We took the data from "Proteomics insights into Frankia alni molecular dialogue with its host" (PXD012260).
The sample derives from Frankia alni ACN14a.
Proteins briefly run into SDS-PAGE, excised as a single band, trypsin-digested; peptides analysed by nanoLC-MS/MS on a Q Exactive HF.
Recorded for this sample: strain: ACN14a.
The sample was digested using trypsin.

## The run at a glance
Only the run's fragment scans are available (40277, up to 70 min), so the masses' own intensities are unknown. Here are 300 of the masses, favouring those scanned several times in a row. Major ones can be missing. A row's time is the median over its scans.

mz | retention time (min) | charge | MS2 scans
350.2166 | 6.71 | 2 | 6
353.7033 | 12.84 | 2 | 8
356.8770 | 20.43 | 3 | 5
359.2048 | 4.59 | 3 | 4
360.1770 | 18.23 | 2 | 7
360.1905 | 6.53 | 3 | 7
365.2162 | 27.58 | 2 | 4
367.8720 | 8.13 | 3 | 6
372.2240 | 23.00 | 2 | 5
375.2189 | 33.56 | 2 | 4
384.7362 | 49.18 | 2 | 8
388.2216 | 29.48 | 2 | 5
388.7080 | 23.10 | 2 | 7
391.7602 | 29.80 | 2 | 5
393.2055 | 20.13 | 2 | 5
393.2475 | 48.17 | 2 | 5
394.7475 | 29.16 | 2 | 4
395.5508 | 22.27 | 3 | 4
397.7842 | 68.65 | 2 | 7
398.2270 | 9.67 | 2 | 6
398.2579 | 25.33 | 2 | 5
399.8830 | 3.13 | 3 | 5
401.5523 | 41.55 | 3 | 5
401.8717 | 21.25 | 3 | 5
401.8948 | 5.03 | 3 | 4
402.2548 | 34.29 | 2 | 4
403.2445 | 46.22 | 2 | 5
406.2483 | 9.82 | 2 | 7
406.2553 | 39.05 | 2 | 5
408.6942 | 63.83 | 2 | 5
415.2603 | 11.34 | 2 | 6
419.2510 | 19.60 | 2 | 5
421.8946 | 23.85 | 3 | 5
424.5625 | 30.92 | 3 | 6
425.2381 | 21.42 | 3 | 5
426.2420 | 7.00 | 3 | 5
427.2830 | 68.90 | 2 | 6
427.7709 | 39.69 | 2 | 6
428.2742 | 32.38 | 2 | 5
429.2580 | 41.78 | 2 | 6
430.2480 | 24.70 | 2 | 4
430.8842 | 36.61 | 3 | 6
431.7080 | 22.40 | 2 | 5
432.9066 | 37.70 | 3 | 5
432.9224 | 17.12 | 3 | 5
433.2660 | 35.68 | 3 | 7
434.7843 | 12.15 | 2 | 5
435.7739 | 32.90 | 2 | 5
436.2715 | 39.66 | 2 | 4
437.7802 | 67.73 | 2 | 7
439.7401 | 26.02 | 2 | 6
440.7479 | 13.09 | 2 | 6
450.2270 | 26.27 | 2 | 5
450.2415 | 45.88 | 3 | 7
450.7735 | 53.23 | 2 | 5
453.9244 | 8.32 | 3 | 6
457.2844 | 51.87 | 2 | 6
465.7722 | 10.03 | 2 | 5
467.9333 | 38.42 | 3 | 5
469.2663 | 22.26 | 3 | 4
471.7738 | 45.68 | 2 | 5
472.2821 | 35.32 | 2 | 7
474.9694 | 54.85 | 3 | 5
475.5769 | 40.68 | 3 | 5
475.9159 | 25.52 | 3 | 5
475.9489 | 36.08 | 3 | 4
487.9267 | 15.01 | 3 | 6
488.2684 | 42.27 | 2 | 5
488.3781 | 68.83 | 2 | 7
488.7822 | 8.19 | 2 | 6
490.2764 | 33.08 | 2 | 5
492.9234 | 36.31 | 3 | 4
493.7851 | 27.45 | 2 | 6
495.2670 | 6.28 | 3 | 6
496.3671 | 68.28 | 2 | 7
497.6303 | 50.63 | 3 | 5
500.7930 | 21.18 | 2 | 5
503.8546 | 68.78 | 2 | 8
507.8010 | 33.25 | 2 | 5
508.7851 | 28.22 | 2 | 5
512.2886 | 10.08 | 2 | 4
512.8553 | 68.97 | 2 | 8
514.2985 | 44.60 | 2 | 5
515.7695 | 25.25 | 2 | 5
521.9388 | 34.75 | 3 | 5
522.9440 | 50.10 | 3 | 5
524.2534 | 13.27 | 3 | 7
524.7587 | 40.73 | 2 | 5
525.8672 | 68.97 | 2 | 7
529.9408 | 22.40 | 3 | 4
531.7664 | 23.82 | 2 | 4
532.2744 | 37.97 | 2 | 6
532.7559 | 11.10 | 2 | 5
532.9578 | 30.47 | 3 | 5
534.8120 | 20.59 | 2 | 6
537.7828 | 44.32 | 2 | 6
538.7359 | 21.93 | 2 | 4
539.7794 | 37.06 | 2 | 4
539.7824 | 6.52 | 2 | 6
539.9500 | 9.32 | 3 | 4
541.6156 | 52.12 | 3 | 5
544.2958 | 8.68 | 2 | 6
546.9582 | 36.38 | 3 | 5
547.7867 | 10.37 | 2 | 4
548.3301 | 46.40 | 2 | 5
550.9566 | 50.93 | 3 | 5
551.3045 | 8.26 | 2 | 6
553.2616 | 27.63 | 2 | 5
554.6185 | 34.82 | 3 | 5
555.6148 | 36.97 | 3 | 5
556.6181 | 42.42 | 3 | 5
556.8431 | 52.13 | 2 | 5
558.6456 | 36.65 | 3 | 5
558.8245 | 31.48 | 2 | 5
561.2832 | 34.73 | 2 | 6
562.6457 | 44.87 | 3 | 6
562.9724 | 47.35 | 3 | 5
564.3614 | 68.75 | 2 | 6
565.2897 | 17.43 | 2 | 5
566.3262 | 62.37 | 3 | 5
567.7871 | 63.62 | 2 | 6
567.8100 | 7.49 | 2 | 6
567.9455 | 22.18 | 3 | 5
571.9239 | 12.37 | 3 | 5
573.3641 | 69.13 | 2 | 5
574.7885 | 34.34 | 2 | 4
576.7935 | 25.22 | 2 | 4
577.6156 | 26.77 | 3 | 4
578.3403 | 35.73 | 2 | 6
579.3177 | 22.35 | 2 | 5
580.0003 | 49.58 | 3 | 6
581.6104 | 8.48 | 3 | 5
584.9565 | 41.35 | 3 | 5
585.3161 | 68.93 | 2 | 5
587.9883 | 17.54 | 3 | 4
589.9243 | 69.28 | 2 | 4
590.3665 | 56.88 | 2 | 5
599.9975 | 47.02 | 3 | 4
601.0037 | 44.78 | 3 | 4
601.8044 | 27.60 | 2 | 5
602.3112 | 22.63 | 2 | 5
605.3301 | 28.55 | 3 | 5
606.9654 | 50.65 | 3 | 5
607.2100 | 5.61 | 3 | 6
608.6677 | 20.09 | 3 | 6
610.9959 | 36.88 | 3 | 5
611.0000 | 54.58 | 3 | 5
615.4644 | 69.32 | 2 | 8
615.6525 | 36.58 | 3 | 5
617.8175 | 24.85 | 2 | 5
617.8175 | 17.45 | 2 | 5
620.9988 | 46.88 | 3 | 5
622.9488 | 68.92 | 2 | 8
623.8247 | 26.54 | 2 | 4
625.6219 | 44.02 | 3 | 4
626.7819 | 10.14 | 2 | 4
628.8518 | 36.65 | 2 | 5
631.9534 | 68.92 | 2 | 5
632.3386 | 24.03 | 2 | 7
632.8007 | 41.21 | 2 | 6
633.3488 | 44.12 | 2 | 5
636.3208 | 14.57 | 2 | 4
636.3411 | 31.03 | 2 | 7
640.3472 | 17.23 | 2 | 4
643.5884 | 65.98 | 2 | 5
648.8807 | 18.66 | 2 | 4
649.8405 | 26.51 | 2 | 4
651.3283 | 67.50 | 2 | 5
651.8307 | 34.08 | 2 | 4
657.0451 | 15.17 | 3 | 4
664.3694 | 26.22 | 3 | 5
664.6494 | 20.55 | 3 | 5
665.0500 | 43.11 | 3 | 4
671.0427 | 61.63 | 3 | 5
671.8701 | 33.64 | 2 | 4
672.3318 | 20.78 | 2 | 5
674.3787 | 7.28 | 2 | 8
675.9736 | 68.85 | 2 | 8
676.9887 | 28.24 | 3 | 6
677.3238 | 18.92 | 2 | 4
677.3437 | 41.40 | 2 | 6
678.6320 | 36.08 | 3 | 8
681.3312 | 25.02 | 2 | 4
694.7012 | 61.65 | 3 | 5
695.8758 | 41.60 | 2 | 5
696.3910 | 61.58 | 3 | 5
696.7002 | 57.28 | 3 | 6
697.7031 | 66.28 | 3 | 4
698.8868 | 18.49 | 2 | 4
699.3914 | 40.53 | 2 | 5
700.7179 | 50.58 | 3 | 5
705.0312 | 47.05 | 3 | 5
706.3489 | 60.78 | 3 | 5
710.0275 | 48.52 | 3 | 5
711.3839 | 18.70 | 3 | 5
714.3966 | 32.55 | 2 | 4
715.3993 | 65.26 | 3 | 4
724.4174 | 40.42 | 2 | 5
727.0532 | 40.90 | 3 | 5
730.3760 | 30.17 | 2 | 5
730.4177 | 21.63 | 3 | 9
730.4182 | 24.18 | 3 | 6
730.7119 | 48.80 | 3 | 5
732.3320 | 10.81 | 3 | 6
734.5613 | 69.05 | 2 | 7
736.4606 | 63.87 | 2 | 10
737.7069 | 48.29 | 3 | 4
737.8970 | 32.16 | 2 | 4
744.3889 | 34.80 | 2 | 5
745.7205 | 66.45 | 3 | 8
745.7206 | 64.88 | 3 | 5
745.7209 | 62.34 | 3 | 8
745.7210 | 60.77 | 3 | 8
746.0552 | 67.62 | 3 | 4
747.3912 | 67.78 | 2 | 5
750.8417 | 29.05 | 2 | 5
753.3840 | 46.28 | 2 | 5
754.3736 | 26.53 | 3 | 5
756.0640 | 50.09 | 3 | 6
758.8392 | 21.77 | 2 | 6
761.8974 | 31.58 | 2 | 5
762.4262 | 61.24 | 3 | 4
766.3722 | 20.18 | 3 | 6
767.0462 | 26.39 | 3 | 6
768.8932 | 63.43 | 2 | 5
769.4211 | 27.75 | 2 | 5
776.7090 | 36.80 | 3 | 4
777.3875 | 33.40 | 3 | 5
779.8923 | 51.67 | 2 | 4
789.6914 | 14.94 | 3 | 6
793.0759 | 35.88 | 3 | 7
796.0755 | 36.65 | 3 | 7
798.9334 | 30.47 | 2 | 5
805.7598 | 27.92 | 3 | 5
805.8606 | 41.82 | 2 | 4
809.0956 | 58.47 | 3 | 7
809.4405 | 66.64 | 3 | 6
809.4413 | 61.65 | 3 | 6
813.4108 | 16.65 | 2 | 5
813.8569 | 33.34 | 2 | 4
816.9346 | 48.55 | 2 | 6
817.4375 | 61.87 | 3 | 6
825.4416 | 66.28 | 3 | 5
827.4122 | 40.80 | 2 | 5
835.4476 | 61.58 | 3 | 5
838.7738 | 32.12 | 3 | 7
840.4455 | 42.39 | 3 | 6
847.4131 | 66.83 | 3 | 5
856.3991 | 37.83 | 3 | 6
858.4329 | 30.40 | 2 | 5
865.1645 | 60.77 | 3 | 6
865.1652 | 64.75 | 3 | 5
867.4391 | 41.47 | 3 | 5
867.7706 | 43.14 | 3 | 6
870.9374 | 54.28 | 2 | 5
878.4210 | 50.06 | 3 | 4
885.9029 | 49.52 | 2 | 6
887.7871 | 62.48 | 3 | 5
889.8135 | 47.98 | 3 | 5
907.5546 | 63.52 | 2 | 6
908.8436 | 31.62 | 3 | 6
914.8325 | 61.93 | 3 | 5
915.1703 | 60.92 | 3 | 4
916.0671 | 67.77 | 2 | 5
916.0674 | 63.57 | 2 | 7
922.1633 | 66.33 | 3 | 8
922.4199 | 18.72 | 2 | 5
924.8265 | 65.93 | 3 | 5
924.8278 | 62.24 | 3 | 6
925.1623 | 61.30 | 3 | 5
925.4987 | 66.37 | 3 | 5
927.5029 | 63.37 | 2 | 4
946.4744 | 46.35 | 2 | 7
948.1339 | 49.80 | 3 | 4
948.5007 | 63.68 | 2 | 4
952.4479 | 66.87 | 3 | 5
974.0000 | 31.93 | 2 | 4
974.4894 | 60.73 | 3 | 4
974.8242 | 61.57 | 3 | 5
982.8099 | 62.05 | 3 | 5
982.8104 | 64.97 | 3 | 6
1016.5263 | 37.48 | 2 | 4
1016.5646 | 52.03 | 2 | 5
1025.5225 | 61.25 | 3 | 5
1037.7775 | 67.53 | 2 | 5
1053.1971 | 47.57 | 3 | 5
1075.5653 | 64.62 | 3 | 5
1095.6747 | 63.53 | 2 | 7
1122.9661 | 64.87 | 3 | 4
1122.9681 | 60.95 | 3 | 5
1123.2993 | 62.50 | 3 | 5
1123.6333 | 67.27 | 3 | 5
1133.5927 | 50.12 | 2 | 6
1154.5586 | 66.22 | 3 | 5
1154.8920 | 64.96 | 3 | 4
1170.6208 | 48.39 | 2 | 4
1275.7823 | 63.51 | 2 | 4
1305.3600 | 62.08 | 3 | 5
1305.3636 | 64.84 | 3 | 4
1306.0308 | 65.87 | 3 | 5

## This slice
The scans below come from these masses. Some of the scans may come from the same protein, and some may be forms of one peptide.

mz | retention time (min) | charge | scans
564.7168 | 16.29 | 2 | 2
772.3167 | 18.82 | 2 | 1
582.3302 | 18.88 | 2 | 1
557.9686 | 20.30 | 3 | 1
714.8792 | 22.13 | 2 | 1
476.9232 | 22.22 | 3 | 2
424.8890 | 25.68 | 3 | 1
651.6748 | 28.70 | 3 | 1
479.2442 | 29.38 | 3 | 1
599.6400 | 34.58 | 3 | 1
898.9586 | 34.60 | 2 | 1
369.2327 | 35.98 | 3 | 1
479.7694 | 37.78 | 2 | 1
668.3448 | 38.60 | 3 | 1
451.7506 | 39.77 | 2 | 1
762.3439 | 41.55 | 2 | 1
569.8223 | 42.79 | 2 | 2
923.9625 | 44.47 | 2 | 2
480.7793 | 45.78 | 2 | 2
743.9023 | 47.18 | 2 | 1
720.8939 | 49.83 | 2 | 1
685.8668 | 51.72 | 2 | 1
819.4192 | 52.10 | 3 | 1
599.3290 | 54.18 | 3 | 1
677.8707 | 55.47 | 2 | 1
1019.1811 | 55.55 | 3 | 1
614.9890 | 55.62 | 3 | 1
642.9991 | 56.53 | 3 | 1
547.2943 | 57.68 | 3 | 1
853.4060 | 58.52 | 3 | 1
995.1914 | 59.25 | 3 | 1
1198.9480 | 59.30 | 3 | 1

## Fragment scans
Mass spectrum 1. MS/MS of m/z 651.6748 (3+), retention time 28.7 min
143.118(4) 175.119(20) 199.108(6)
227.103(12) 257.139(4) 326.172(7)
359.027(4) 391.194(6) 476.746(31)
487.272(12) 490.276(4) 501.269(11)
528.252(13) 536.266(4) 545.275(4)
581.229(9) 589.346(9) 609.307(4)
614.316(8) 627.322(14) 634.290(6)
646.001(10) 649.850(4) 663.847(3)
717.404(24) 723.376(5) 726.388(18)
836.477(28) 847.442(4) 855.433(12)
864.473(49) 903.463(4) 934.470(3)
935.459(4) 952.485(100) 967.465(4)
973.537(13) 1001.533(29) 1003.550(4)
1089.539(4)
Explained peaks: 175.119 = y1+, 199.108 = int(PE-CO), 227.103 = int(PE), 326.172 = int(PEV), 391.194 = y3+, 476.746 = y8++, 490.276 = b4+, 501.269 = b8++, 528.252 = y4+, 536.266 = y9-H2O++, 545.275 = y9++, 589.346 = b5+, 609.307 = y5-H2O+, 614.316 = b10++, 627.322 = y5+, 646.001 = parent-NH3+++, 663.847 = b11++, 717.404 = b6+, 726.388 = y6+, 836.477 = a7+, 847.442 = b7-NH3+, 855.433 = y7+, 864.473 = b7+, 934.470 = y8-H2O+, 935.459 = y8-NH3+, 952.485 = y8+, 973.537 = a8+, 1001.533 = b8+, 1089.539 = y9+
Rank 1: RLYGVQFHPEVVHSER (firm, 99%)
Source protein: GMP synthase [glutamine-hydrolyzing] (guaA, Q0RRK6)

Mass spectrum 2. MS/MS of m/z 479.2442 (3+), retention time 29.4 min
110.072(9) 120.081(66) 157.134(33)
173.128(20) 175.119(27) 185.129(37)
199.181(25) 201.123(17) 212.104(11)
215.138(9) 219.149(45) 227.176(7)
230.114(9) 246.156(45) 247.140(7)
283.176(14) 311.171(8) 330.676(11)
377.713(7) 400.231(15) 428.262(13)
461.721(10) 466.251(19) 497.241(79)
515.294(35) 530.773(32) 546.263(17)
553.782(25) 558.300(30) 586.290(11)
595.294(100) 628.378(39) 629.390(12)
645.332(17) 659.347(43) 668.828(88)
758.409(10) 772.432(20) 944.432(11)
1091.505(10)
Explained peaks: 120.081 = imm. F, 175.119 = y1+, 219.149 = a2+, 246.156 = y2+, 466.251 = y8++, 530.773 = y9++, 586.290 = y10-H2O++, 595.294 = y10++, 668.828 = y11++
Rank 1: VFEESARELEAR (firm, 99%)
Source protein: GMP synthase [glutamine-hydrolyzing] (guaA, Q0RRK6)
Likely also present: ALLTGTPAGR (2+, m/z 478.78): 185.129 = b2+, 400.231 = y4+, 558.300 = y6+, 659.347 = y7+, 772.432 = y8+

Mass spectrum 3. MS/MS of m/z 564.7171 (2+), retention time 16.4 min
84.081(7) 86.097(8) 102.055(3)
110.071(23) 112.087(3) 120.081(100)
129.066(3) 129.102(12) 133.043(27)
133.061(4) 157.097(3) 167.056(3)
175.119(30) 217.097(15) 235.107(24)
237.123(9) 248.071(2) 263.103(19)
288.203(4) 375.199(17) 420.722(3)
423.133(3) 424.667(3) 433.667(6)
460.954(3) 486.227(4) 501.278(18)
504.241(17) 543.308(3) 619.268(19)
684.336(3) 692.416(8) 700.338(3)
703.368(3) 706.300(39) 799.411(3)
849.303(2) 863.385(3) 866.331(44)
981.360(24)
Explained peaks: 102.055 = imm. E, 112.087 = imm. R-NH3, 120.081 = imm. F, 133.043 = imm. C(cam), 175.119 = y1+, 235.107 = a2+, 248.071 = int(C(+57.02)S), 263.103 = b2+, 375.199 = y3+, 423.133 = b3+, 424.667 = y7-H2O++, 433.667 = y7++, 486.227 = y4-H2O+, 504.241 = y4+, 619.268 = y5+, 706.300 = y6+, 849.303 = y7-NH3+, 866.331 = y7+, 981.360 = y8+
Rank 1: FDC(+57.02)SDEAER (firm, 99%)
Source protein: L-threonylcarbamoyladenylate synthase (FRAAL5943, Q0RDA2)

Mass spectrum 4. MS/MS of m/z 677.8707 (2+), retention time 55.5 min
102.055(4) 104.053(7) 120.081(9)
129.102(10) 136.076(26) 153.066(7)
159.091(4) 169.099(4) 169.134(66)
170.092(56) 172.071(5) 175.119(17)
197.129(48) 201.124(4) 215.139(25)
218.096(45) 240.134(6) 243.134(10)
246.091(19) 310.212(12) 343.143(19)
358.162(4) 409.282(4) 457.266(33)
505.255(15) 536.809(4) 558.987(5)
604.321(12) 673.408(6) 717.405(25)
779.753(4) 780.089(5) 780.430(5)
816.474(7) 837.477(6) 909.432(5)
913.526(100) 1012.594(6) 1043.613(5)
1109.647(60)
Explained peaks: 104.053 = imm. M, 159.091 = imm. W, 169.134 = int(PV-CO), 175.119 = y1+, 197.129 = int(PV), 218.096 = a2+, 246.091 = b2+, 310.212 = int(PVL), 343.143 = b3+, 409.282 = int(VPVL), 457.266 = y8++, 505.255 = y4+, 604.321 = y5+, 717.405 = y6+, 816.474 = y7+, 913.526 = y8+, 1012.594 = y9+, 1109.647 = y10+
Rank 1: NMPVPVLVGSWR (firm, 99%)
Source protein: L-threonylcarbamoyladenylate synthase (FRAAL5943, Q0RDA2)

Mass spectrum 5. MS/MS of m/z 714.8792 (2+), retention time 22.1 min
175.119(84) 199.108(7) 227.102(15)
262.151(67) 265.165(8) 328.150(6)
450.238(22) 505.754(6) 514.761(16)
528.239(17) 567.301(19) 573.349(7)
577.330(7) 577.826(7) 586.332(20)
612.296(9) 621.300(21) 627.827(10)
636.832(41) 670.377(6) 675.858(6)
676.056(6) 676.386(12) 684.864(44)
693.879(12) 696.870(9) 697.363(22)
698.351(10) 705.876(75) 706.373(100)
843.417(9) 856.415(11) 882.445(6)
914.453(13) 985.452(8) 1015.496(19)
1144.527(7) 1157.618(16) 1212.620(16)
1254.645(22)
Explained peaks: 175.119 = y1+, 573.349 = y4+, 577.330 = y9-H2O++, 586.332 = y9++, 627.827 = b11++, 705.876 = parent-H2O++, 706.373 = parent-NH3++, 856.415 = b8+, 985.452 = b9+, 1254.645 = b11+
Rank 1: AADEVVRDEIRR (good, 90%)
Source protein: GMP synthase [glutamine-hydrolyzing] (guaA, Q0RRK6)

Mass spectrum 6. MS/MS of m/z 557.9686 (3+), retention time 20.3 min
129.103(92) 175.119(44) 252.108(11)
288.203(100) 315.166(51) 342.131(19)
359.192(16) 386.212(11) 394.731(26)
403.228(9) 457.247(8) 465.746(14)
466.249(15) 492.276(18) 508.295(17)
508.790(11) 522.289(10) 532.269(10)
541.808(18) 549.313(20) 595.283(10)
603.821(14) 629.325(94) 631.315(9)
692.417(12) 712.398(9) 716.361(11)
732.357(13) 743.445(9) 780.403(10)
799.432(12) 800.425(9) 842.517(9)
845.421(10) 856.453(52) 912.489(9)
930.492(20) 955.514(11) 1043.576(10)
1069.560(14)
Explained peaks: 175.119 = y1+, 252.108 = int(HN), 288.203 = y2+, 315.166 = y5++, 342.131 = int(PED), 359.192 = b6++, 403.228 = y3+, 465.746 = b9++, 466.249 = b9++ M+1, 522.289 = b10++, 532.269 = y4+, 603.821 = y11++, 629.325 = y5+, 799.432 = y7+, 856.453 = y8+, 912.489 = b9-H2O+, 930.492 = b9+, 955.514 = y9+, 1043.576 = b10+, 1069.560 = y10+
Rank 1: IKSHHNVGGLPEDLR (firm, 99%)
Source protein: GMP synthase [glutamine-hydrolyzing] (guaA, Q0RRK6)

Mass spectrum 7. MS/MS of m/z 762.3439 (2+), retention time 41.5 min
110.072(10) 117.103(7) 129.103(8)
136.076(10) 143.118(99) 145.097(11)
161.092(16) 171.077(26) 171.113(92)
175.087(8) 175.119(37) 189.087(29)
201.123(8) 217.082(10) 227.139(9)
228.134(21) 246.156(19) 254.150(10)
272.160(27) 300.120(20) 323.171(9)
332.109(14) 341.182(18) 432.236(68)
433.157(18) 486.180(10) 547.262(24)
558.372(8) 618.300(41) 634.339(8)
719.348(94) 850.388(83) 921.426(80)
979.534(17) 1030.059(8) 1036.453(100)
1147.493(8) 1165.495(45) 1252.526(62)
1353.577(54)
Explained peaks: 143.118 = a2+, 161.092 = int(TS-CO), 171.077 = int(TS-H2O), 171.113 = b2+, 175.119 = y1+, 189.087 = int(TS), 201.123 = int(VT), 217.082 = int(SE), 246.156 = y2+, 254.150 = b3-H2O+, 272.160 = b3+, 332.109 = int(SED), 341.182 = b4-H2O+, 432.236 = y3+, 433.157 = int(TSED), 547.262 = y4+, 618.300 = y5+, 719.348 = y6+, 850.388 = y7+, 921.426 = y8+, 1036.453 = y9+, 1147.493 = y10-H2O+, 1165.495 = y10+, 1252.526 = y11+, 1353.577 = y12+
Rank 1: AVTSEDAMTADWAR (firm, 99%)
Source protein: GMP synthase [glutamine-hydrolyzing] (guaA, Q0RRK6)

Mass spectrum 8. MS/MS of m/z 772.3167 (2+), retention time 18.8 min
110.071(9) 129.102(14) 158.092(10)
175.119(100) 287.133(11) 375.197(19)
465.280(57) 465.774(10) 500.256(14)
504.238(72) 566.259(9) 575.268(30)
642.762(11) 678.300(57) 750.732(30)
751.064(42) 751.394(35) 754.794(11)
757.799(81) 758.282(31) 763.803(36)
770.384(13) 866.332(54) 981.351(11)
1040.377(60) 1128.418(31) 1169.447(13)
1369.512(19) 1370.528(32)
Compared with scan 3, this peptide measures about 415.20 Da heavier. Recurring here: scan 3's y1+, y3+, y4+, y7+ and y8+. Shifted by that mass: that scan's b2+ to 678.300 (b5+ here).
Explained peaks: 158.092 = y1-NH3+, 175.119 = y1+, 287.133 = y2-NH3+, 375.197 = y3+, 504.238 = y4+, 642.762 = y10++, 678.300 = b5+, 763.803 = parent-NH3++, 866.332 = y7+, 981.351 = y8+, 1040.377 = b8+, 1128.418 = y9+, 1169.447 = b9+, 1369.512 = b11+
Rank 1: MQRFDC(+57.02)SDEAER (firm, 99%)
Source protein: L-threonylcarbamoyladenylate synthase (FRAAL5943, Q0RDA2)

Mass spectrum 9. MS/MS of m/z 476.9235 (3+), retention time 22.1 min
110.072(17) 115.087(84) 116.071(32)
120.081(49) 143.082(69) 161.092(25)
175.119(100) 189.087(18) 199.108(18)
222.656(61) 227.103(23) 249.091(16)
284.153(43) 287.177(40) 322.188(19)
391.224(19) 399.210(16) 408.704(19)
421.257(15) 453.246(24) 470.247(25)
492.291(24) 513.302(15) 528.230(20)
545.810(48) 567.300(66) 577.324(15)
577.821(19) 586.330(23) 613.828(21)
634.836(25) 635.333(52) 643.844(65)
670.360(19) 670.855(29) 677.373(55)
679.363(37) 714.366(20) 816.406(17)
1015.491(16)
Explained peaks: 115.087 = a2+, 143.082 = b2+, 175.119 = y1+, 222.656 = y3++, 287.177 = y4++, 391.224 = y9+++, 453.246 = y11+++, 513.302 = y8-NH3++, 577.324 = y9-H2O++, 577.821 = y9-NH3++, 586.330 = y9++, 634.836 = y10-H2O++, 635.333 = y10-NH3++, 643.844 = y10++, 670.360 = y5-H2O+, 670.855 = y11-NH3++, 679.363 = y11++
Rank 1: AADEVVRDEIRR (firm, 99%)
Source protein: GMP synthase [glutamine-hydrolyzing] (guaA, Q0RRK6)

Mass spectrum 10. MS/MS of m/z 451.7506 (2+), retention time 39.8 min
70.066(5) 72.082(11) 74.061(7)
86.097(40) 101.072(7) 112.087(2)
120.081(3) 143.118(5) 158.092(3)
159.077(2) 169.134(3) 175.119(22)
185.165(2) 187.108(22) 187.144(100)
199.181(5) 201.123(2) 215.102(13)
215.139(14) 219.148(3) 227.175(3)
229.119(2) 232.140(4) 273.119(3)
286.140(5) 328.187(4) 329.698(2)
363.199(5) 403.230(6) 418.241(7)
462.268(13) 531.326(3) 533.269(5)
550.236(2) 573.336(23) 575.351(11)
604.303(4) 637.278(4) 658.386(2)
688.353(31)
Explained peaks: 74.061 = a1+, 86.097 = imm. L/I, 112.087 = imm. R-NH3, 158.092 = y1-NH3+, 175.119 = y1+, 187.144 = a2+, 199.181 = int(LI-CO), 201.123 = int(LD-CO), 215.139 = b2+, 227.175 = int(LI), 229.119 = int(LD), 273.119 = y2-NH3+, 286.140 = int(LDG), 403.230 = y3+, 573.336 = y5+
Rank 1: TLDGLIDR (firm, 99%)
Source protein: L-threonylcarbamoyladenylate synthase (FRAAL5943, Q0RDA2)
Likely also present: DVLLVTSR (2+, m/z 451.77): 215.102 = b2+, 328.187 = b3+, 363.199 = y3+, 462.268 = y4+, 575.351 = y5+

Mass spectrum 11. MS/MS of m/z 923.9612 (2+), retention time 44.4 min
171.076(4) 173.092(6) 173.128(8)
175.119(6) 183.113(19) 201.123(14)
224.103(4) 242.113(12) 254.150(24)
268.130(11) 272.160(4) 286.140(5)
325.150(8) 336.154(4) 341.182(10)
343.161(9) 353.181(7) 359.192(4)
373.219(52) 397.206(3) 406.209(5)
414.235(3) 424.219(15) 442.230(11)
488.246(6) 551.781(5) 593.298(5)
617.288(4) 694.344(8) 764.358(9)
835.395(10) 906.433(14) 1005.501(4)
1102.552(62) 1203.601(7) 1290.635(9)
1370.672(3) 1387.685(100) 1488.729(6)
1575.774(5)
Explained peaks: 173.092 = int(TA), 173.128 = a2+, 175.119 = y1+, 183.113 = b2-H2O+, 201.123 = b2+, 254.150 = b3-H2O+, 268.130 = int(STP-H2O), 272.160 = b3+, 286.140 = int(STP), 341.182 = b4-H2O+, 359.192 = b4+, 373.219 = y3+, 442.230 = b5-H2O+, 488.246 = y4+, 551.781 = y10++, 593.298 = y11-H2O++, 617.288 = y5+, 694.344 = y13++, 764.358 = y6+, 835.395 = y7+, 906.433 = y8+, 1005.501 = y9+, 1102.552 = y10+, 1203.601 = y11+, 1290.635 = y12+, 1387.685 = y13+, 1488.729 = y14+, 1575.774 = y15+
Rank 1: VTASTPSTPVAAFEDPTR (firm, 99%)
Source protein: GMP synthase [glutamine-hydrolyzing] (guaA, Q0RRK6)

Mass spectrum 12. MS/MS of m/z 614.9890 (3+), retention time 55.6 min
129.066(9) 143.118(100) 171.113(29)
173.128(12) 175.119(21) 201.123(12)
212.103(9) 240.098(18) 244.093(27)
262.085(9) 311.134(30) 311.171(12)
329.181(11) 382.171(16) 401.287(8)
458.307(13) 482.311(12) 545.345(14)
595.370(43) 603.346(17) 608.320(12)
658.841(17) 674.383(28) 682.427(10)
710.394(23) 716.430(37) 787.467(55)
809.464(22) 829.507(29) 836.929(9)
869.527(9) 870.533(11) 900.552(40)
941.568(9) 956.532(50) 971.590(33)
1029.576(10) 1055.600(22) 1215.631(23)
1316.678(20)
Explained peaks: 143.118 = a2+, 171.113 = b2+, 175.119 = y1+, 244.093 = int(GDA), 262.085 = int(TC(+57.02)), 401.287 = y3+, 458.307 = y4+, 595.370 = y5+, 608.320 = y10++, 658.841 = y11++, 710.394 = y6+, 809.464 = y7+, 836.929 = y15++, 956.532 = y8+, 1055.600 = y9+, 1215.631 = y10+, 1316.678 = y11+
Rank 1: AVGDALTC(+57.02)VFVDHGLLR (firm, 99%)
Source protein: GMP synthase [glutamine-hydrolyzing] (guaA, Q0RRK6)

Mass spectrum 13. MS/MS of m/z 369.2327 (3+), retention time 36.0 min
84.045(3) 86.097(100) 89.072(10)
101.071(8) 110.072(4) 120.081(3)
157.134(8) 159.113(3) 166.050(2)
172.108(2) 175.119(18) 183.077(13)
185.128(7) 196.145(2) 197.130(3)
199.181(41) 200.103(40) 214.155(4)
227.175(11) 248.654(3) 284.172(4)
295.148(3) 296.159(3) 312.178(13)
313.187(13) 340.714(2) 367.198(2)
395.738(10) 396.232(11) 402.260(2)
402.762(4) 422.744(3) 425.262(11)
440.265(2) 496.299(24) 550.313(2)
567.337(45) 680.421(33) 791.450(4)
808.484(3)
Explained peaks: 84.045 = imm. Q-NH3, 86.097 = imm. L/I, 101.071 = imm. Q, 110.072 = imm. H, 157.134 = int(LA-CO), 172.108 = int(AQ-CO), 175.119 = y1+, 185.128 = int(LA), 199.181 = a2+, 200.103 = int(AQ), 227.175 = b2+, 248.654 = y4++, 284.172 = y5++, 295.148 = y2-NH3+, 312.178 = y2+, 313.187 = int(LAQ), 340.714 = y6++, 396.232 = y7-NH3++, 425.262 = y3+, 440.265 = y8++, 496.299 = y4+, 550.313 = y5-NH3+, 567.337 = y5+, 680.421 = y6+, 791.450 = y7-NH3+, 808.484 = y7+
Rank 1: LLAQIAAIHR (firm, 99%)
Source protein: TIR domain-containing protein (FRAAL4720, Q0RGM6)

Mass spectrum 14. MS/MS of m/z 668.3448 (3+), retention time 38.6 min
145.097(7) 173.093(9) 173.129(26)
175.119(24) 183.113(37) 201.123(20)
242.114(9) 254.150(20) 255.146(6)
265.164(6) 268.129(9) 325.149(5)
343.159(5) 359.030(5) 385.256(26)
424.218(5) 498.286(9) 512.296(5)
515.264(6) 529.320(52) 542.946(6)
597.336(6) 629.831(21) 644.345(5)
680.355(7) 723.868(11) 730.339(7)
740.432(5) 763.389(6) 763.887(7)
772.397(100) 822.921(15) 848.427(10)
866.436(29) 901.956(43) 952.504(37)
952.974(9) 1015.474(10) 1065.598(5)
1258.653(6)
Compared with scan 11, the neutral mass is about 156.10 Da heavier. Recurring here: that scan's b2+ and y1+. Moved by the same mass, divided by the ion's charge: scan 11's y3+ to 529.320 (y4+ here), y4+ to 644.345 (y5+ here), y10+ to 1258.653 (y11+ here), y10++ to 629.831 (y11++ here), y13++ to 772.397 (y14++ here).
Explained peaks: 145.097 = int(TA-CO), 173.093 = int(TA), 173.129 = a2+, 175.119 = y1+, 183.113 = b2-H2O+, 201.123 = b2+, 254.150 = b3-H2O+, 265.164 = y4++, 512.296 = y4-NH3+, 529.320 = y4+, 629.831 = y11++, 644.345 = y5+, 680.355 = y12++, 723.868 = y13++, 763.389 = y14-H2O++, 763.887 = y14-NH3++, 772.397 = y14++, 822.921 = y15++, 866.436 = y16++, 901.956 = y17++, 1258.653 = y11+
Rank 1: VTASTPSTPVAAFEDPTRR (firm, 99%)
Source protein: GMP synthase [glutamine-hydrolyzing] (guaA, Q0RRK6)

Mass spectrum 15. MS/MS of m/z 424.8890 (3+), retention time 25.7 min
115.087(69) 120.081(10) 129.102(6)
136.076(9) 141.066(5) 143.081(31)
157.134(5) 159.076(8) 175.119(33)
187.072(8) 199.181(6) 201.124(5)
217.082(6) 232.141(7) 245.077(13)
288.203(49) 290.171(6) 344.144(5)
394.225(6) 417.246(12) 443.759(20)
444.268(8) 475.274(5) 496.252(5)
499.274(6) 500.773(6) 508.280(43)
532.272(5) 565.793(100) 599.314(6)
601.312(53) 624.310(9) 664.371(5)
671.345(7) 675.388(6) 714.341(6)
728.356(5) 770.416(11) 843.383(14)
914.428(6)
Compared with scan 5, this peptide measures about 156.10 Da lighter. The peaks in common include scan 5's y1+. Shifted by that mass, divided by the ion's charge: that scan's y4+ to 417.246 (y3+ here), y9++ to 508.280 (y8++ here).
Explained peaks: 115.087 = a2+, 143.081 = b2+, 159.076 = int(AD-CO), 175.119 = y1+, 187.072 = int(AD), 217.082 = int(DE-CO), 245.077 = int(DE), 288.203 = y2+, 344.144 = int(DEV), 394.225 = y6++, 417.246 = y3+, 443.759 = y7++, 499.274 = y8-H2O++, 508.280 = y8++, 532.272 = y4+, 565.793 = y9++, 601.312 = y10++, 671.345 = y5-NH3+, 770.416 = y6-NH3+
Rank 1: AADEVVRDEIR (firm, 99%)
Source protein: GMP synthase [glutamine-hydrolyzing] (guaA, Q0RRK6)

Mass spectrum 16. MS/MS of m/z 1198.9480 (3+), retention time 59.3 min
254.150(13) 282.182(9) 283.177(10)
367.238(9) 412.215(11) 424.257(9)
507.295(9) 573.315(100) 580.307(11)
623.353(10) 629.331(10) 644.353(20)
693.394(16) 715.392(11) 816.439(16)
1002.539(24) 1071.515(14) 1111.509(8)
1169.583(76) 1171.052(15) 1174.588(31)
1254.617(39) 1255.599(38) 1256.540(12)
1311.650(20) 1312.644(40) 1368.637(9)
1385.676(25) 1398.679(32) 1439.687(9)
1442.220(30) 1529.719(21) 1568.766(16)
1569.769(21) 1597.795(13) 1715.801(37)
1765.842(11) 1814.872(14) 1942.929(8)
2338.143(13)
Explained peaks: 254.150 = int(PGV), 282.182 = b3-H2O+, 367.238 = int(PGVL), 573.315 = y5+, 623.353 = int(PVAQQV), 629.331 = int(PGVLFD), 644.353 = y6+, 693.394 = b8-H2O+, 715.392 = y7+, 816.439 = y8+, 1002.539 = y10+, 1071.515 = y20++, 1169.583 = y22++, 1174.588 = y12+, 1311.650 = y13+, 1312.644 = y13+ M+1, 1385.676 = y26++, 1398.679 = y14+, 1442.220 = y27++, 1529.719 = y15+, 1715.801 = y16+, 1814.872 = y17+, 1942.929 = y18+, 2338.143 = y22+
Rank 1: LSVTGPGVLFDGLPVAQQVWMSHGDSVTAAPPGFR with an M+1 precursor (firm, 99%)
Source protein: GMP synthase [glutamine-hydrolyzing] (guaA, Q0RRK6)

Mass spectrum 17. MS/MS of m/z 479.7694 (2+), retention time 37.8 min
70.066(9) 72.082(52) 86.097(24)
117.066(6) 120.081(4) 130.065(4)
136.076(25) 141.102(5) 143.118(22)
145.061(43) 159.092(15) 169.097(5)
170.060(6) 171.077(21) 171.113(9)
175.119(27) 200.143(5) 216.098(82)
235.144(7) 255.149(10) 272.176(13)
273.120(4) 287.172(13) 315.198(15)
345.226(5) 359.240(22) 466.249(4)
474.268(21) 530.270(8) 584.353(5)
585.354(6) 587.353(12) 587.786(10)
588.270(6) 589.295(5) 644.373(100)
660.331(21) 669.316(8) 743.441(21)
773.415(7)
Explained peaks: 72.082 = imm. V, 86.097 = imm. L/I, 117.066 = a2+, 143.118 = int(AV-CO), 145.061 = b2+, 171.113 = int(AV), 175.119 = y1+, 216.098 = b3+, 359.240 = y3+, 474.268 = y4+, 587.353 = y5+, 644.373 = y6+, 743.441 = y7+
Rank 1: SGAVGLDALR (firm, 99%)
Source protein: L-threonylcarbamoyladenylate synthase (FRAAL5943, Q0RDA2)

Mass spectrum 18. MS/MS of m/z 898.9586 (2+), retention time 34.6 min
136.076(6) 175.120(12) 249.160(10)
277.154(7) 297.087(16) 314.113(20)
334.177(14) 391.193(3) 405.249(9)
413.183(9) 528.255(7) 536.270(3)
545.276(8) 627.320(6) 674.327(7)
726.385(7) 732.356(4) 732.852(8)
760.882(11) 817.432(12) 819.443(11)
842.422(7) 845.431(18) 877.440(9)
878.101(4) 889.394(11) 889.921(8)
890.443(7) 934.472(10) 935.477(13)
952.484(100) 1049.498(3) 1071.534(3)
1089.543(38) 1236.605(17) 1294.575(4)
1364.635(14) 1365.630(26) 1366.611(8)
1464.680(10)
Against scan 1, this peptide measures about 156.10 Da lighter. Recurring here: that scan's y1+, y3+, y4+, y5+, y6+, y8+, y9+ and y9++. Shifted by that mass, divided by the ion's charge: that scan's b4+ to 334.177 (b3+ here), b8+ to 845.431 (b7+ here), b10++ to 536.270 (b9++ here).
Explained peaks: 136.076 = imm. Y, 175.120 = y1+, 249.160 = a2+, 277.154 = b2+, 334.177 = b3+, 391.193 = y3+, 528.255 = y4+, 536.270 = b9++, 545.276 = y9++, 627.320 = y5+, 674.327 = y11-NH3++, 726.385 = y6+, 760.882 = y13++, 817.432 = a7+, 842.422 = y14++, 845.431 = b7+, 890.443 = parent-NH3++, 934.472 = y8-H2O+, 952.484 = y8+, 1071.534 = b9+, 1089.543 = y9+, 1236.605 = y10+
Rank 1: LYGVQFHPEVVHSER (firm, 99%)
Source protein: GMP synthase [glutamine-hydrolyzing] (guaA, Q0RRK6)

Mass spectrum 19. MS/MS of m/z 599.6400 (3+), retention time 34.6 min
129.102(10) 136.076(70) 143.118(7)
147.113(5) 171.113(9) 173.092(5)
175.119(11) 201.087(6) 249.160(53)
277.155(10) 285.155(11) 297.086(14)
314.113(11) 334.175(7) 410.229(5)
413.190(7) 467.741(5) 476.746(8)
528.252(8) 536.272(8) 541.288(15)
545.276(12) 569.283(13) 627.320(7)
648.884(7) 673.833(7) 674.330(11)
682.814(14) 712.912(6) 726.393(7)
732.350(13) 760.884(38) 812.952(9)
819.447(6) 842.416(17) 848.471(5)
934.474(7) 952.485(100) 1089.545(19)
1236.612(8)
The same neutral mass as scan 18, in a different charge state and at about the same time. The peaks in common include scan 18's y5+, y6+, y8+, y9+, y9++, y10+, y13++ and y14++.
Explained peaks: 136.076 = imm. Y, 175.119 = y1+, 249.160 = a2+, 277.155 = b2+, 285.155 = int(GVQ), 334.175 = b3+, 467.741 = y8-H2O++, 476.746 = y8++, 528.252 = y4+, 536.272 = b9++, 545.276 = y9++, 627.320 = y5+, 673.833 = y11-H2O++, 674.330 = y11-NH3++, 726.393 = y6+, 760.884 = y13++, 842.416 = y14++, 934.474 = y8-H2O+, 952.485 = y8+, 1089.545 = y9+, 1236.612 = y10+
Rank 1: LYGVQFHPEVVHSER (firm, 99%)
Source protein: GMP synthase [glutamine-hydrolyzing] (guaA, Q0RRK6)

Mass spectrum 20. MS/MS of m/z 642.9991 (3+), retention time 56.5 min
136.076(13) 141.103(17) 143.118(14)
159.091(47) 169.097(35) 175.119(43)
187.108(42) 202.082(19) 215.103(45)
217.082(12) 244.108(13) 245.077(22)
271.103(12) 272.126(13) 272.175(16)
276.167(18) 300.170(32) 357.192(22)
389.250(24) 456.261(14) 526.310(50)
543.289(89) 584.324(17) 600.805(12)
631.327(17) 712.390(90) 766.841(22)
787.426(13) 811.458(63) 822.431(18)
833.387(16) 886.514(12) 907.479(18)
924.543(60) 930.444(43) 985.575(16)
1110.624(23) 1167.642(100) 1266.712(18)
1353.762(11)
Explained peaks: 159.091 = imm. W, 175.119 = y1+, 187.108 = a2+, 202.082 = int(SN), 215.103 = b2+, 244.108 = int(GW), 272.126 = b3+, 272.175 = int(WL-CO), 276.167 = y2+, 300.170 = int(WL), 357.192 = int(GWL), 389.250 = y3+, 456.261 = int(VGWL), 526.310 = y4+, 584.324 = y9++, 712.390 = y5+, 811.458 = y6+, 924.543 = y7+, 1110.624 = y8+, 1167.642 = y9+, 1266.712 = y10+
Rank 1: VDGTSNSVGWLVWHLTR (firm, 99%)
Source protein: DUF664 domain-containing protein (FRAAL5529, Q0REE8)

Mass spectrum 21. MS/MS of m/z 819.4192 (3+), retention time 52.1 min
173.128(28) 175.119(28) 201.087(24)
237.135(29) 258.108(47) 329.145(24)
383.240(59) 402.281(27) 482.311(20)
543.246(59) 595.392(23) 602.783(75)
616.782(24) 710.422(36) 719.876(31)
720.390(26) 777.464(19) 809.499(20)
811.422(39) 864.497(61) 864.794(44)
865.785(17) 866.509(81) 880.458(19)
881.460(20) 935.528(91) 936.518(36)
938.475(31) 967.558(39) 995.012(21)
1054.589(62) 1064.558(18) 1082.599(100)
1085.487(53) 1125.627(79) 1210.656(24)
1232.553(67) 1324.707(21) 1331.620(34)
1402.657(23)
Explained peaks: 201.087 = int(EA), 237.135 = int(VH), 258.108 = b3+, 329.145 = b4+, 383.240 = y3+, 482.311 = y4+, 543.246 = b10++, 595.392 = y5+, 616.782 = b11++, 710.422 = y6+, 866.509 = y8+, 967.558 = y9+, 1054.589 = y10+, 1064.558 = y19++, 1085.487 = b10+, 1125.627 = y11+, 1232.553 = b11+, 1331.620 = b12+, 1402.657 = b13+
Rank 1: AGEAEQVERDFVASTGVDLVHVK (firm, 99%)
Source protein: GMP synthase [glutamine-hydrolyzing] (guaA, Q0RRK6)

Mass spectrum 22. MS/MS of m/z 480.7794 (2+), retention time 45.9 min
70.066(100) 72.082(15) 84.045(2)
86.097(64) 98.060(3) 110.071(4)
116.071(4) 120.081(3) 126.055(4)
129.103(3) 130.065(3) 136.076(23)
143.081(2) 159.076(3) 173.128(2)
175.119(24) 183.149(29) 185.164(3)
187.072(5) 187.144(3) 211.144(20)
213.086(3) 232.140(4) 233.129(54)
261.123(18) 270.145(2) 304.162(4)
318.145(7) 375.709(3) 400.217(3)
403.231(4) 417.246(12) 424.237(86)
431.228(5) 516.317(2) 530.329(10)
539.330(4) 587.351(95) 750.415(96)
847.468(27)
Explained peaks: 70.066 = imm. P, 84.045 = imm. E-H2O, 86.097 = imm. L/I, 136.076 = imm. Y, 175.119 = y1+, 183.149 = a2+, 211.144 = b2+, 233.129 = int(PY-CO), 261.123 = int(PY), 304.162 = y2+, 318.145 = int(PYG), 375.709 = y6++, 400.217 = y3-NH3+, 403.231 = a4+, 417.246 = y3+, 424.237 = y7++, 431.228 = b4+, 530.329 = y4+, 587.351 = y5+, 750.415 = y6+, 847.468 = y7+
Rank 1: LPYGLLER (firm, 99%)
Source protein: GMP synthase [glutamine-hydrolyzing] (guaA, Q0RRK6)

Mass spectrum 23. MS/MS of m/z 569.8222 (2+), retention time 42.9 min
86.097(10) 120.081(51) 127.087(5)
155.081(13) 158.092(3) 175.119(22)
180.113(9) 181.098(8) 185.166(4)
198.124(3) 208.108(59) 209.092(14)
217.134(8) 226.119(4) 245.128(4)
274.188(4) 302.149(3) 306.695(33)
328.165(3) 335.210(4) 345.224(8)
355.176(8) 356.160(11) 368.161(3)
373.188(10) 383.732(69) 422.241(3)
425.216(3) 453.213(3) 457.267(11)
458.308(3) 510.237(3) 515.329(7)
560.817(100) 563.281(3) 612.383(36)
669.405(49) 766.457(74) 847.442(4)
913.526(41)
Explained peaks: 86.097 = imm. L/I, 120.081 = imm. F, 127.087 = int(PG-CO), 155.081 = int(PG), 158.092 = y1-NH3+, 175.119 = y1+, 198.124 = a2+, 208.108 = b2-H2O+, 209.092 = b2-NH3+, 217.134 = int(PF-CO), 226.119 = b2+, 245.128 = int(PF), 274.188 = y2+, 302.149 = int(FPG), 306.695 = y6++, 335.210 = y7++, 345.224 = y3+, 355.176 = b3-H2O+, 356.160 = b3-NH3+, 373.188 = b3+, 383.732 = y8++, 422.241 = int(PGPGL), 453.213 = b4-NH3+, 457.267 = y9++, 458.308 = y4+, 510.237 = b5-NH3+, 515.329 = y5+, 560.817 = parent-H2O++, 612.383 = y6+, 669.405 = y7+, 766.457 = y8+, 847.442 = b9-H2O+, 913.526 = y9+
Rank 1: QPFPGPGLAVR (firm, 99%)
Source protein: GMP synthase [glutamine-hydrolyzing] (guaA, Q0RRK6)

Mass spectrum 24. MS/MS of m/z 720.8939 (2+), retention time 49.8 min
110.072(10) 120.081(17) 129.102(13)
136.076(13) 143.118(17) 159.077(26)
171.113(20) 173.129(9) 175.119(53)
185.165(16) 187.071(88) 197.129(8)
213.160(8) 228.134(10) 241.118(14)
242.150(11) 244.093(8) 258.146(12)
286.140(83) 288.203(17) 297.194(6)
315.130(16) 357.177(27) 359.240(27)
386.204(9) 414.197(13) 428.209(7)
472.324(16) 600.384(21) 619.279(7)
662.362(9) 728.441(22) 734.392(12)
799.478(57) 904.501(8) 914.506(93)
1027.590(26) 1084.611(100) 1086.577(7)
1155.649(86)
Explained peaks: 143.118 = int(AV-CO), 159.077 = a2+, 171.113 = int(AV), 175.119 = y1+, 187.071 = b2+, 228.134 = int(VAG), 242.150 = int(QL), 258.146 = a3+, 286.140 = b3+, 288.203 = y2+, 315.130 = int(DAQ), 357.177 = b4+, 359.240 = y3+, 386.204 = a5+, 414.197 = b5+, 472.324 = y4+, 600.384 = y5+, 728.441 = y6+, 799.478 = y7+, 914.506 = y8+, 1027.590 = y9+, 1084.611 = y10+, 1155.649 = y11+
Rank 1: DAVAGLDAQQLAIR (firm, 99%)
Source protein: DUF664 domain-containing protein (FRAAL5529, Q0REE8)

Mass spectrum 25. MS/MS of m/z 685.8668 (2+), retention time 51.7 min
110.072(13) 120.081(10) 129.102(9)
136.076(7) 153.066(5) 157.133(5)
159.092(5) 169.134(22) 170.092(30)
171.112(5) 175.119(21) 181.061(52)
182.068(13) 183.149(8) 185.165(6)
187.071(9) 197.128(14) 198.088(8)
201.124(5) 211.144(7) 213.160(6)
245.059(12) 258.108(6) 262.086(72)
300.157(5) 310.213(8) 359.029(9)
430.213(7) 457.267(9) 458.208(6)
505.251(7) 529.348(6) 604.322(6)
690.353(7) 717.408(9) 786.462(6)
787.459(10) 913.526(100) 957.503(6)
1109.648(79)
Relative to scan 4, the neutral mass is about 15.99 Da heavier. Shared peaks include that scan's y1+, y4+, y5+, y6+, y8+, y8++ and y10+. Shifted by that mass: scan 4's b2+ to 262.086.
Explained peaks: 159.092 = imm. W, 169.134 = int(PV-CO), 175.119 = y1+, 185.165 = int(VL-CO), 197.128 = int(PV), 198.088 = b2-CH4SO+, 213.160 = int(VL), 245.059 = b2-NH3+, 262.086 = b2+, 310.213 = int(PVL), 430.213 = a4+, 457.267 = y8++, 458.208 = b4+, 505.251 = y4+, 604.322 = y5+, 717.408 = y6+, 913.526 = y8+, 1109.648 = y10+
Rank 1: NM(+15.99)PVPVLVGSWR (firm, 99%)
Source protein: L-threonylcarbamoyladenylate synthase (FRAAL5943, Q0RDA2)

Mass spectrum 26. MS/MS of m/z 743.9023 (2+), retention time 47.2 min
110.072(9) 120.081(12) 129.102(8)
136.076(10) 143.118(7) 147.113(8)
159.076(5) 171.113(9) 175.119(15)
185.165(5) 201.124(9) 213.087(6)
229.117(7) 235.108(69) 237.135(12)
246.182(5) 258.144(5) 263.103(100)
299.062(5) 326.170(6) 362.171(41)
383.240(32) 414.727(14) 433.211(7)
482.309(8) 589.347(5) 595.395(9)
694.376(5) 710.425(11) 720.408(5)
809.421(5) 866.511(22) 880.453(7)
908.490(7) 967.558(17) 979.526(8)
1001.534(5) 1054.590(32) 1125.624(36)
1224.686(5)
Compared with scan 21, this peptide measures about 969.45 Da lighter. The peaks in common include scan 21's y3+, y4+, y5+, y6+, y8+, y9+, y10+ and y11+. Shifted by that mass: scan 21's b11+ to 263.103 (b2+ here), b12+ to 362.171 (b3+ here), b13+ to 433.211 (b4+ here).
Explained peaks: 110.072 = imm. H, 120.081 = imm. F, 129.102 = y1-H2O+, 143.118 = int(VA-CO), 147.113 = y1+, 159.076 = int(AS), 171.113 = int(VA), 201.124 = int(DL-CO), 229.117 = int(DL), 235.108 = a2+, 237.135 = int(VH), 246.182 = y2+, 258.144 = int(VAS), 263.103 = b2+, 362.171 = b3+, 383.240 = y3+, 433.211 = b4+, 482.309 = y4+, 595.395 = y5+, 710.425 = y6+, 866.511 = y8+, 967.558 = y9+, 1054.590 = y10+, 1125.624 = y11+, 1224.686 = y12+
Rank 1: DFVASTGVDLVHVK (firm, 99%)
Source protein: GMP synthase [glutamine-hydrolyzing] (guaA, Q0RRK6)

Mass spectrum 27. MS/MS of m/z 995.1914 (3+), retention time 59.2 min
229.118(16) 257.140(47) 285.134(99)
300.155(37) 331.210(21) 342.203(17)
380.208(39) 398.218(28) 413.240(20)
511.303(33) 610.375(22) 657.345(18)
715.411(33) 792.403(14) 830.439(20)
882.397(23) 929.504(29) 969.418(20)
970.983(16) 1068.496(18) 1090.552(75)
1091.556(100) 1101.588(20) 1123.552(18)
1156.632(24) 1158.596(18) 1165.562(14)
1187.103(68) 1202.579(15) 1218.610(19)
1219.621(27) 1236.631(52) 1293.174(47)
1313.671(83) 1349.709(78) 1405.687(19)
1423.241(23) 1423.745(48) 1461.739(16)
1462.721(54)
Explained peaks: 257.140 = a2+, 285.134 = b2+, 300.155 = int(EAV), 380.208 = b3-H2O+, 398.218 = b3+, 511.303 = b4+, 610.375 = b5+, 715.411 = y7+, 830.439 = y8+, 929.504 = y9+, 970.983 = b17++, 1156.632 = y11+, 1158.596 = y21++, 1187.103 = y22++, 1236.631 = y23++, 1293.174 = y24++, 1349.709 = y25++, 1423.241 = y26++, 1423.745 = y26++ M+1
Rank 1: HFLLVGAGC(+57.02)RPTWTMVNIVDEAVAAVR with an M+1 precursor (good, 90%)
Source protein: GMP synthase [glutamine-hydrolyzing] (guaA, Q0RRK6)

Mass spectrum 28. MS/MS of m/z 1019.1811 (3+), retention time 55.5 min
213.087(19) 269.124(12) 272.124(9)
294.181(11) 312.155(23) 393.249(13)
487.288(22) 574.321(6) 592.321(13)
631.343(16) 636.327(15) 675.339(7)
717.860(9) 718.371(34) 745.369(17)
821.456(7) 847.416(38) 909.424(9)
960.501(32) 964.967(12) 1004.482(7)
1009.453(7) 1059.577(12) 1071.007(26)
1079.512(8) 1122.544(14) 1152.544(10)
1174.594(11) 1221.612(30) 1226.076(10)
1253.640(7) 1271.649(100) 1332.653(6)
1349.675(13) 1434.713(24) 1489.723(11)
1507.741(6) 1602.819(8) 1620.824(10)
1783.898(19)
Explained peaks: 213.087 = int(PD), 272.124 = b3+, 312.155 = int(PDV), 487.288 = y5+, 574.321 = y6+, 631.343 = y7+, 636.327 = y13++, 675.339 = b13++, 717.860 = y14++, 718.371 = y8+, 745.369 = b15-H2O++, 847.416 = y9+, 960.501 = y10+, 1009.453 = b10+, 1059.577 = y11+, 1122.544 = b11+, 1174.594 = y12+, 1221.612 = b12+, 1253.640 = y13-H2O+, 1271.649 = y13+, 1332.653 = b13-NH3+, 1349.675 = b13+, 1434.713 = y14+, 1489.723 = b15-H2O+, 1507.741 = b15+, 1602.819 = b16-H2O+, 1620.824 = b16+, 1783.898 = b17+
Rank 1: AEAEGATIEHLVQGTLYPDVIESGSPTAAK with an M+1 precursor (firm, 99%)
Source protein: GMP synthase [glutamine-hydrolyzing] (guaA, Q0RRK6)

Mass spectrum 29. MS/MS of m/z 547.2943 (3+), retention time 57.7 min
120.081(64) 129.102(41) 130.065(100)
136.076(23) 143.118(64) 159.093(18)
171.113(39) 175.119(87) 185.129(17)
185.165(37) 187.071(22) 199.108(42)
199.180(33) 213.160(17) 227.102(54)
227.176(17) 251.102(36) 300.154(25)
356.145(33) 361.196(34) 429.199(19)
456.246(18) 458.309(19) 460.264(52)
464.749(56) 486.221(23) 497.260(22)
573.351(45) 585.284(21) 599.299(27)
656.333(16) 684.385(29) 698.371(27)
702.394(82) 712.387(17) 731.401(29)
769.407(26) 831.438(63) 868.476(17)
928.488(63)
Explained peaks: 143.118 = a2+, 159.093 = imm. W, 171.113 = b2+, 175.119 = y1+, 185.165 = int(IV-CO), 187.071 = int(GE), 199.108 = int(PE-CO), 213.160 = int(IV), 227.102 = int(PE), 300.154 = b3+, 356.145 = int(PEE), 361.196 = y2+, 429.199 = b4+, 460.264 = y3+, 464.749 = y7++, 573.351 = y4+, 599.299 = b6+, 684.385 = y5-H2O+, 702.394 = y5+, 712.387 = b7+, 831.438 = y6+, 928.488 = y7+
Rank 1: LGEELGLPEEIVWR (firm, 99%)
Source protein: GMP synthase [glutamine-hydrolyzing] (guaA, Q0RRK6)

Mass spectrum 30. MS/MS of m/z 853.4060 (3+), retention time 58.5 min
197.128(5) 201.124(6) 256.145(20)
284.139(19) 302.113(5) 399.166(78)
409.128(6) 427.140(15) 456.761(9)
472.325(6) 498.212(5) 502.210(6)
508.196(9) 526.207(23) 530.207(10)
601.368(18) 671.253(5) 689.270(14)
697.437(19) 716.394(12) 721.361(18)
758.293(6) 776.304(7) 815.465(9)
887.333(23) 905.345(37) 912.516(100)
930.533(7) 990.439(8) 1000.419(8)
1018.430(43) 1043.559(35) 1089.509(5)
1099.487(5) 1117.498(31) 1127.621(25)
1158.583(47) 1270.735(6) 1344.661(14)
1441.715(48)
Explained peaks: 197.128 = int(VP), 256.145 = int(PW-CO), 284.139 = int(PW), 302.113 = int(WD), 399.166 = int(PWD), 409.128 = b3-H2O+, 427.140 = b3+, 456.761 = y8++, 472.325 = y4+, 498.212 = a4+, 508.196 = b4-H2O+, 526.207 = b4+, 530.207 = int(PWDM), 601.368 = y5+, 689.270 = b5+, 716.394 = y6+, 721.361 = y12++, 758.293 = b6-H2O+, 776.304 = b6+, 815.465 = y7+, 887.333 = b7-H2O+, 905.345 = b7+, 912.516 = y8+, 990.439 = a8+, 1000.419 = b8-H2O+, 1018.430 = b8+, 1043.559 = y9+, 1089.509 = a9+, 1099.487 = b9-H2O+, 1117.498 = b9+, 1158.583 = y10+, 1344.661 = y11+, 1441.715 = y12+
Rank 1: EC(+57.02)HVYSEIVPWDMPVDEILAR (firm, 99%)
Source protein: GMP synthase [glutamine-hydrolyzing] (guaA, Q0RRK6)

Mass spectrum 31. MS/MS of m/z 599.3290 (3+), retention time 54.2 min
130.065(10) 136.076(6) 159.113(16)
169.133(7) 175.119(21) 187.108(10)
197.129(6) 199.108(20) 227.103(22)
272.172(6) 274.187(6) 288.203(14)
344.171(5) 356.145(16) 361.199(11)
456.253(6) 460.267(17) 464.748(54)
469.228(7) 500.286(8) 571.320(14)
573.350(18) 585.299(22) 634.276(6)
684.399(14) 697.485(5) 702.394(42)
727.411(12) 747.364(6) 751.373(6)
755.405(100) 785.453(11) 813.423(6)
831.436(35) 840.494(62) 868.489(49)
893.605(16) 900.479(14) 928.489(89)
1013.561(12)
Against scan 29, the neutral mass is about 156.10 Da heavier. The peaks in common include that scan's y1+, y2+, y3+, y4+, y5+, y6+, y7+ and y7++. Moved by the same mass: that scan's b3+ to 456.253 (b4+ here), b4+ to 585.299 (b5+ here), b6+ to 755.405 (b7+ here), b7+ to 868.489 (b8+ here).
Explained peaks: 175.119 = y1+, 199.108 = int(PE-CO), 227.103 = int(PE), 344.171 = y2-NH3+, 356.145 = int(PEE), 361.199 = y2+, 456.253 = b4+, 460.267 = y3+, 464.748 = y7++, 469.228 = int(LPEE), 573.350 = y4+, 585.299 = b5+, 702.394 = y5+, 727.411 = a7+, 755.405 = b7+, 813.423 = y6-H2O+, 831.436 = y6+, 840.494 = a8+, 868.489 = b8+, 928.489 = y7+
Rank 1: RLGEELGLPEEIVWR (firm, 99%)
Source protein: GMP synthase [glutamine-hydrolyzing] (guaA, Q0RRK6)

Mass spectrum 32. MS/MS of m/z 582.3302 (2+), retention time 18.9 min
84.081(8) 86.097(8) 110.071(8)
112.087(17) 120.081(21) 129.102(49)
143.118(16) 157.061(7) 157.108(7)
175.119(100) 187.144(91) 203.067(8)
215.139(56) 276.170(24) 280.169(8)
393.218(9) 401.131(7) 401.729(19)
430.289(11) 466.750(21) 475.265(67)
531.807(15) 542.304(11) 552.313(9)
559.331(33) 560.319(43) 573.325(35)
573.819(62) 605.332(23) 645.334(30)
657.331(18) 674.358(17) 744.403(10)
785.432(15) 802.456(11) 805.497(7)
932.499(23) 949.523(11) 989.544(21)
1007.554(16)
Explained peaks: 84.081 = imm. K-NH3, 86.097 = imm. L/I, 112.087 = imm. R-NH3, 120.081 = imm. F, 157.108 = y1-H2O+, 175.119 = y1+, 187.144 = a2+, 215.139 = b2+, 276.170 = int(FK), 280.169 = y4++, 393.218 = y6-NH3++, 401.729 = y6++, 430.289 = y3+, 466.750 = y7-NH3++, 475.265 = y7++, 531.807 = y8++, 542.304 = y4-NH3+, 559.331 = y4+, 573.325 = parent-H2O++, 573.819 = parent-NH3++, 605.332 = b5+, 657.331 = y5-NH3+, 674.358 = y5+, 785.432 = y6-NH3+, 802.456 = y6+, 932.499 = y7-NH3+, 949.523 = y7+, 989.544 = b8+
Rank 1: TLFKDEVRR (firm, 99%)
Source protein: GMP synthase [glutamine-hydrolyzing] (guaA, Q0RRK6)

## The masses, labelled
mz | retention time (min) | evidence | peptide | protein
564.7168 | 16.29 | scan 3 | FDC(+57.02)SDEAER | L-threonylcarbamoyladenylate synthase (Q0RDA2)
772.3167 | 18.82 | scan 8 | MQRFDC(+57.02)SDEAER | L-threonylcarbamoyladenylate synthase (Q0RDA2)
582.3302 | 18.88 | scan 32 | TLFKDEVRR | guaA
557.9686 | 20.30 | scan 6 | IKSHHNVGGLPEDLR | guaA
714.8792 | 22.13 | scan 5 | AADEVVRDEIRR | guaA
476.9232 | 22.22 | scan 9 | AADEVVRDEIRR | guaA
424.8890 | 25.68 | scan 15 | AADEVVRDEIR | guaA
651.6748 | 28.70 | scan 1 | RLYGVQFHPEVVHSER | guaA
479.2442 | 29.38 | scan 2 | VFEESARELEAR | guaA
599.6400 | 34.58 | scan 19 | LYGVQFHPEVVHSER | guaA
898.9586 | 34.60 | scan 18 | LYGVQFHPEVVHSER | guaA
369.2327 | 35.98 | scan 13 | LLAQIAAIHR | TIR domain-containing protein (Q0RGM6)
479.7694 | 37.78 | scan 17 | SGAVGLDALR | L-threonylcarbamoyladenylate synthase (Q0RDA2)
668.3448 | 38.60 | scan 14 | VTASTPSTPVAAFEDPTRR | guaA
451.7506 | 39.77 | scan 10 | TLDGLIDR | L-threonylcarbamoyladenylate synthase (Q0RDA2)
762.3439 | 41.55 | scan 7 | AVTSEDAMTADWAR | guaA
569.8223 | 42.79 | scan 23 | QPFPGPGLAVR | guaA
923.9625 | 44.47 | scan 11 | VTASTPSTPVAAFEDPTR | guaA
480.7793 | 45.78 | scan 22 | LPYGLLER | guaA
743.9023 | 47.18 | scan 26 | DFVASTGVDLVHVK | guaA
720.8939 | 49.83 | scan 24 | DAVAGLDAQQLAIR | DUF664 domain-containing protein (Q0REE8)
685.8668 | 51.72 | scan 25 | NM(+15.99)PVPVLVGSWR | L-threonylcarbamoyladenylate synthase (Q0RDA2)
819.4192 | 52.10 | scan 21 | AGEAEQVERDFVASTGVDLVHVK | guaA
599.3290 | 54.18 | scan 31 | RLGEELGLPEEIVWR | guaA
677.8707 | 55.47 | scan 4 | NMPVPVLVGSWR | L-threonylcarbamoyladenylate synthase (Q0RDA2)
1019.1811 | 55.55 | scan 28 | AEAEGATIEHLVQGTLYPDVIESGSPTAAK with an M+1 precursor | guaA
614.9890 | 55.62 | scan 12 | AVGDALTC(+57.02)VFVDHGLLR | guaA
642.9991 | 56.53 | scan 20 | VDGTSNSVGWLVWHLTR | DUF664 domain-containing protein (Q0REE8)
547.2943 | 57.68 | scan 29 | LGEELGLPEEIVWR | guaA
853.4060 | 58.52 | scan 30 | EC(+57.02)HVYSEIVPWDMPVDEILAR | guaA
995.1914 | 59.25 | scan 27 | HFLLVGAGC(+57.02)RPTWTMVNIVDEAVAAVR with an M+1 precursor | guaA
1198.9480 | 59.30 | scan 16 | LSVTGPGVLFDGLPVAQQVWMSHGDSVTAAPPGFR with an M+1 precursor | guaA

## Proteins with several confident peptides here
- Scans 1, 2, 5, 6, 7, 9, 11, 12, 14, 15, 16, 18, 19, 21, 22, 23, 26, 27, 28, 29, 30, 31 and 32: 21 peptides of GMP synthase [glutamine-hydrolyzing] (guaA, Q0RRK6). These scans cover residues 68-88, 152-220, 227-253, 281-320, 349-405, 414-447, 462-473 and 511-532 of its 562 residues.
- Scans 3, 4, 8, 10, 17 and 25: 5 peptides of L-threonylcarbamoyladenylate synthase (FRAAL5943, Q0RDA2). These scans cover residues 1-12, 61-80 and 195-204 of its 216 residues.
- Scans 20 and 24: 2 peptides of DUF664 domain-containing protein (FRAAL5529, Q0REE8). These scans cover residues 20-50 of its 171 residues.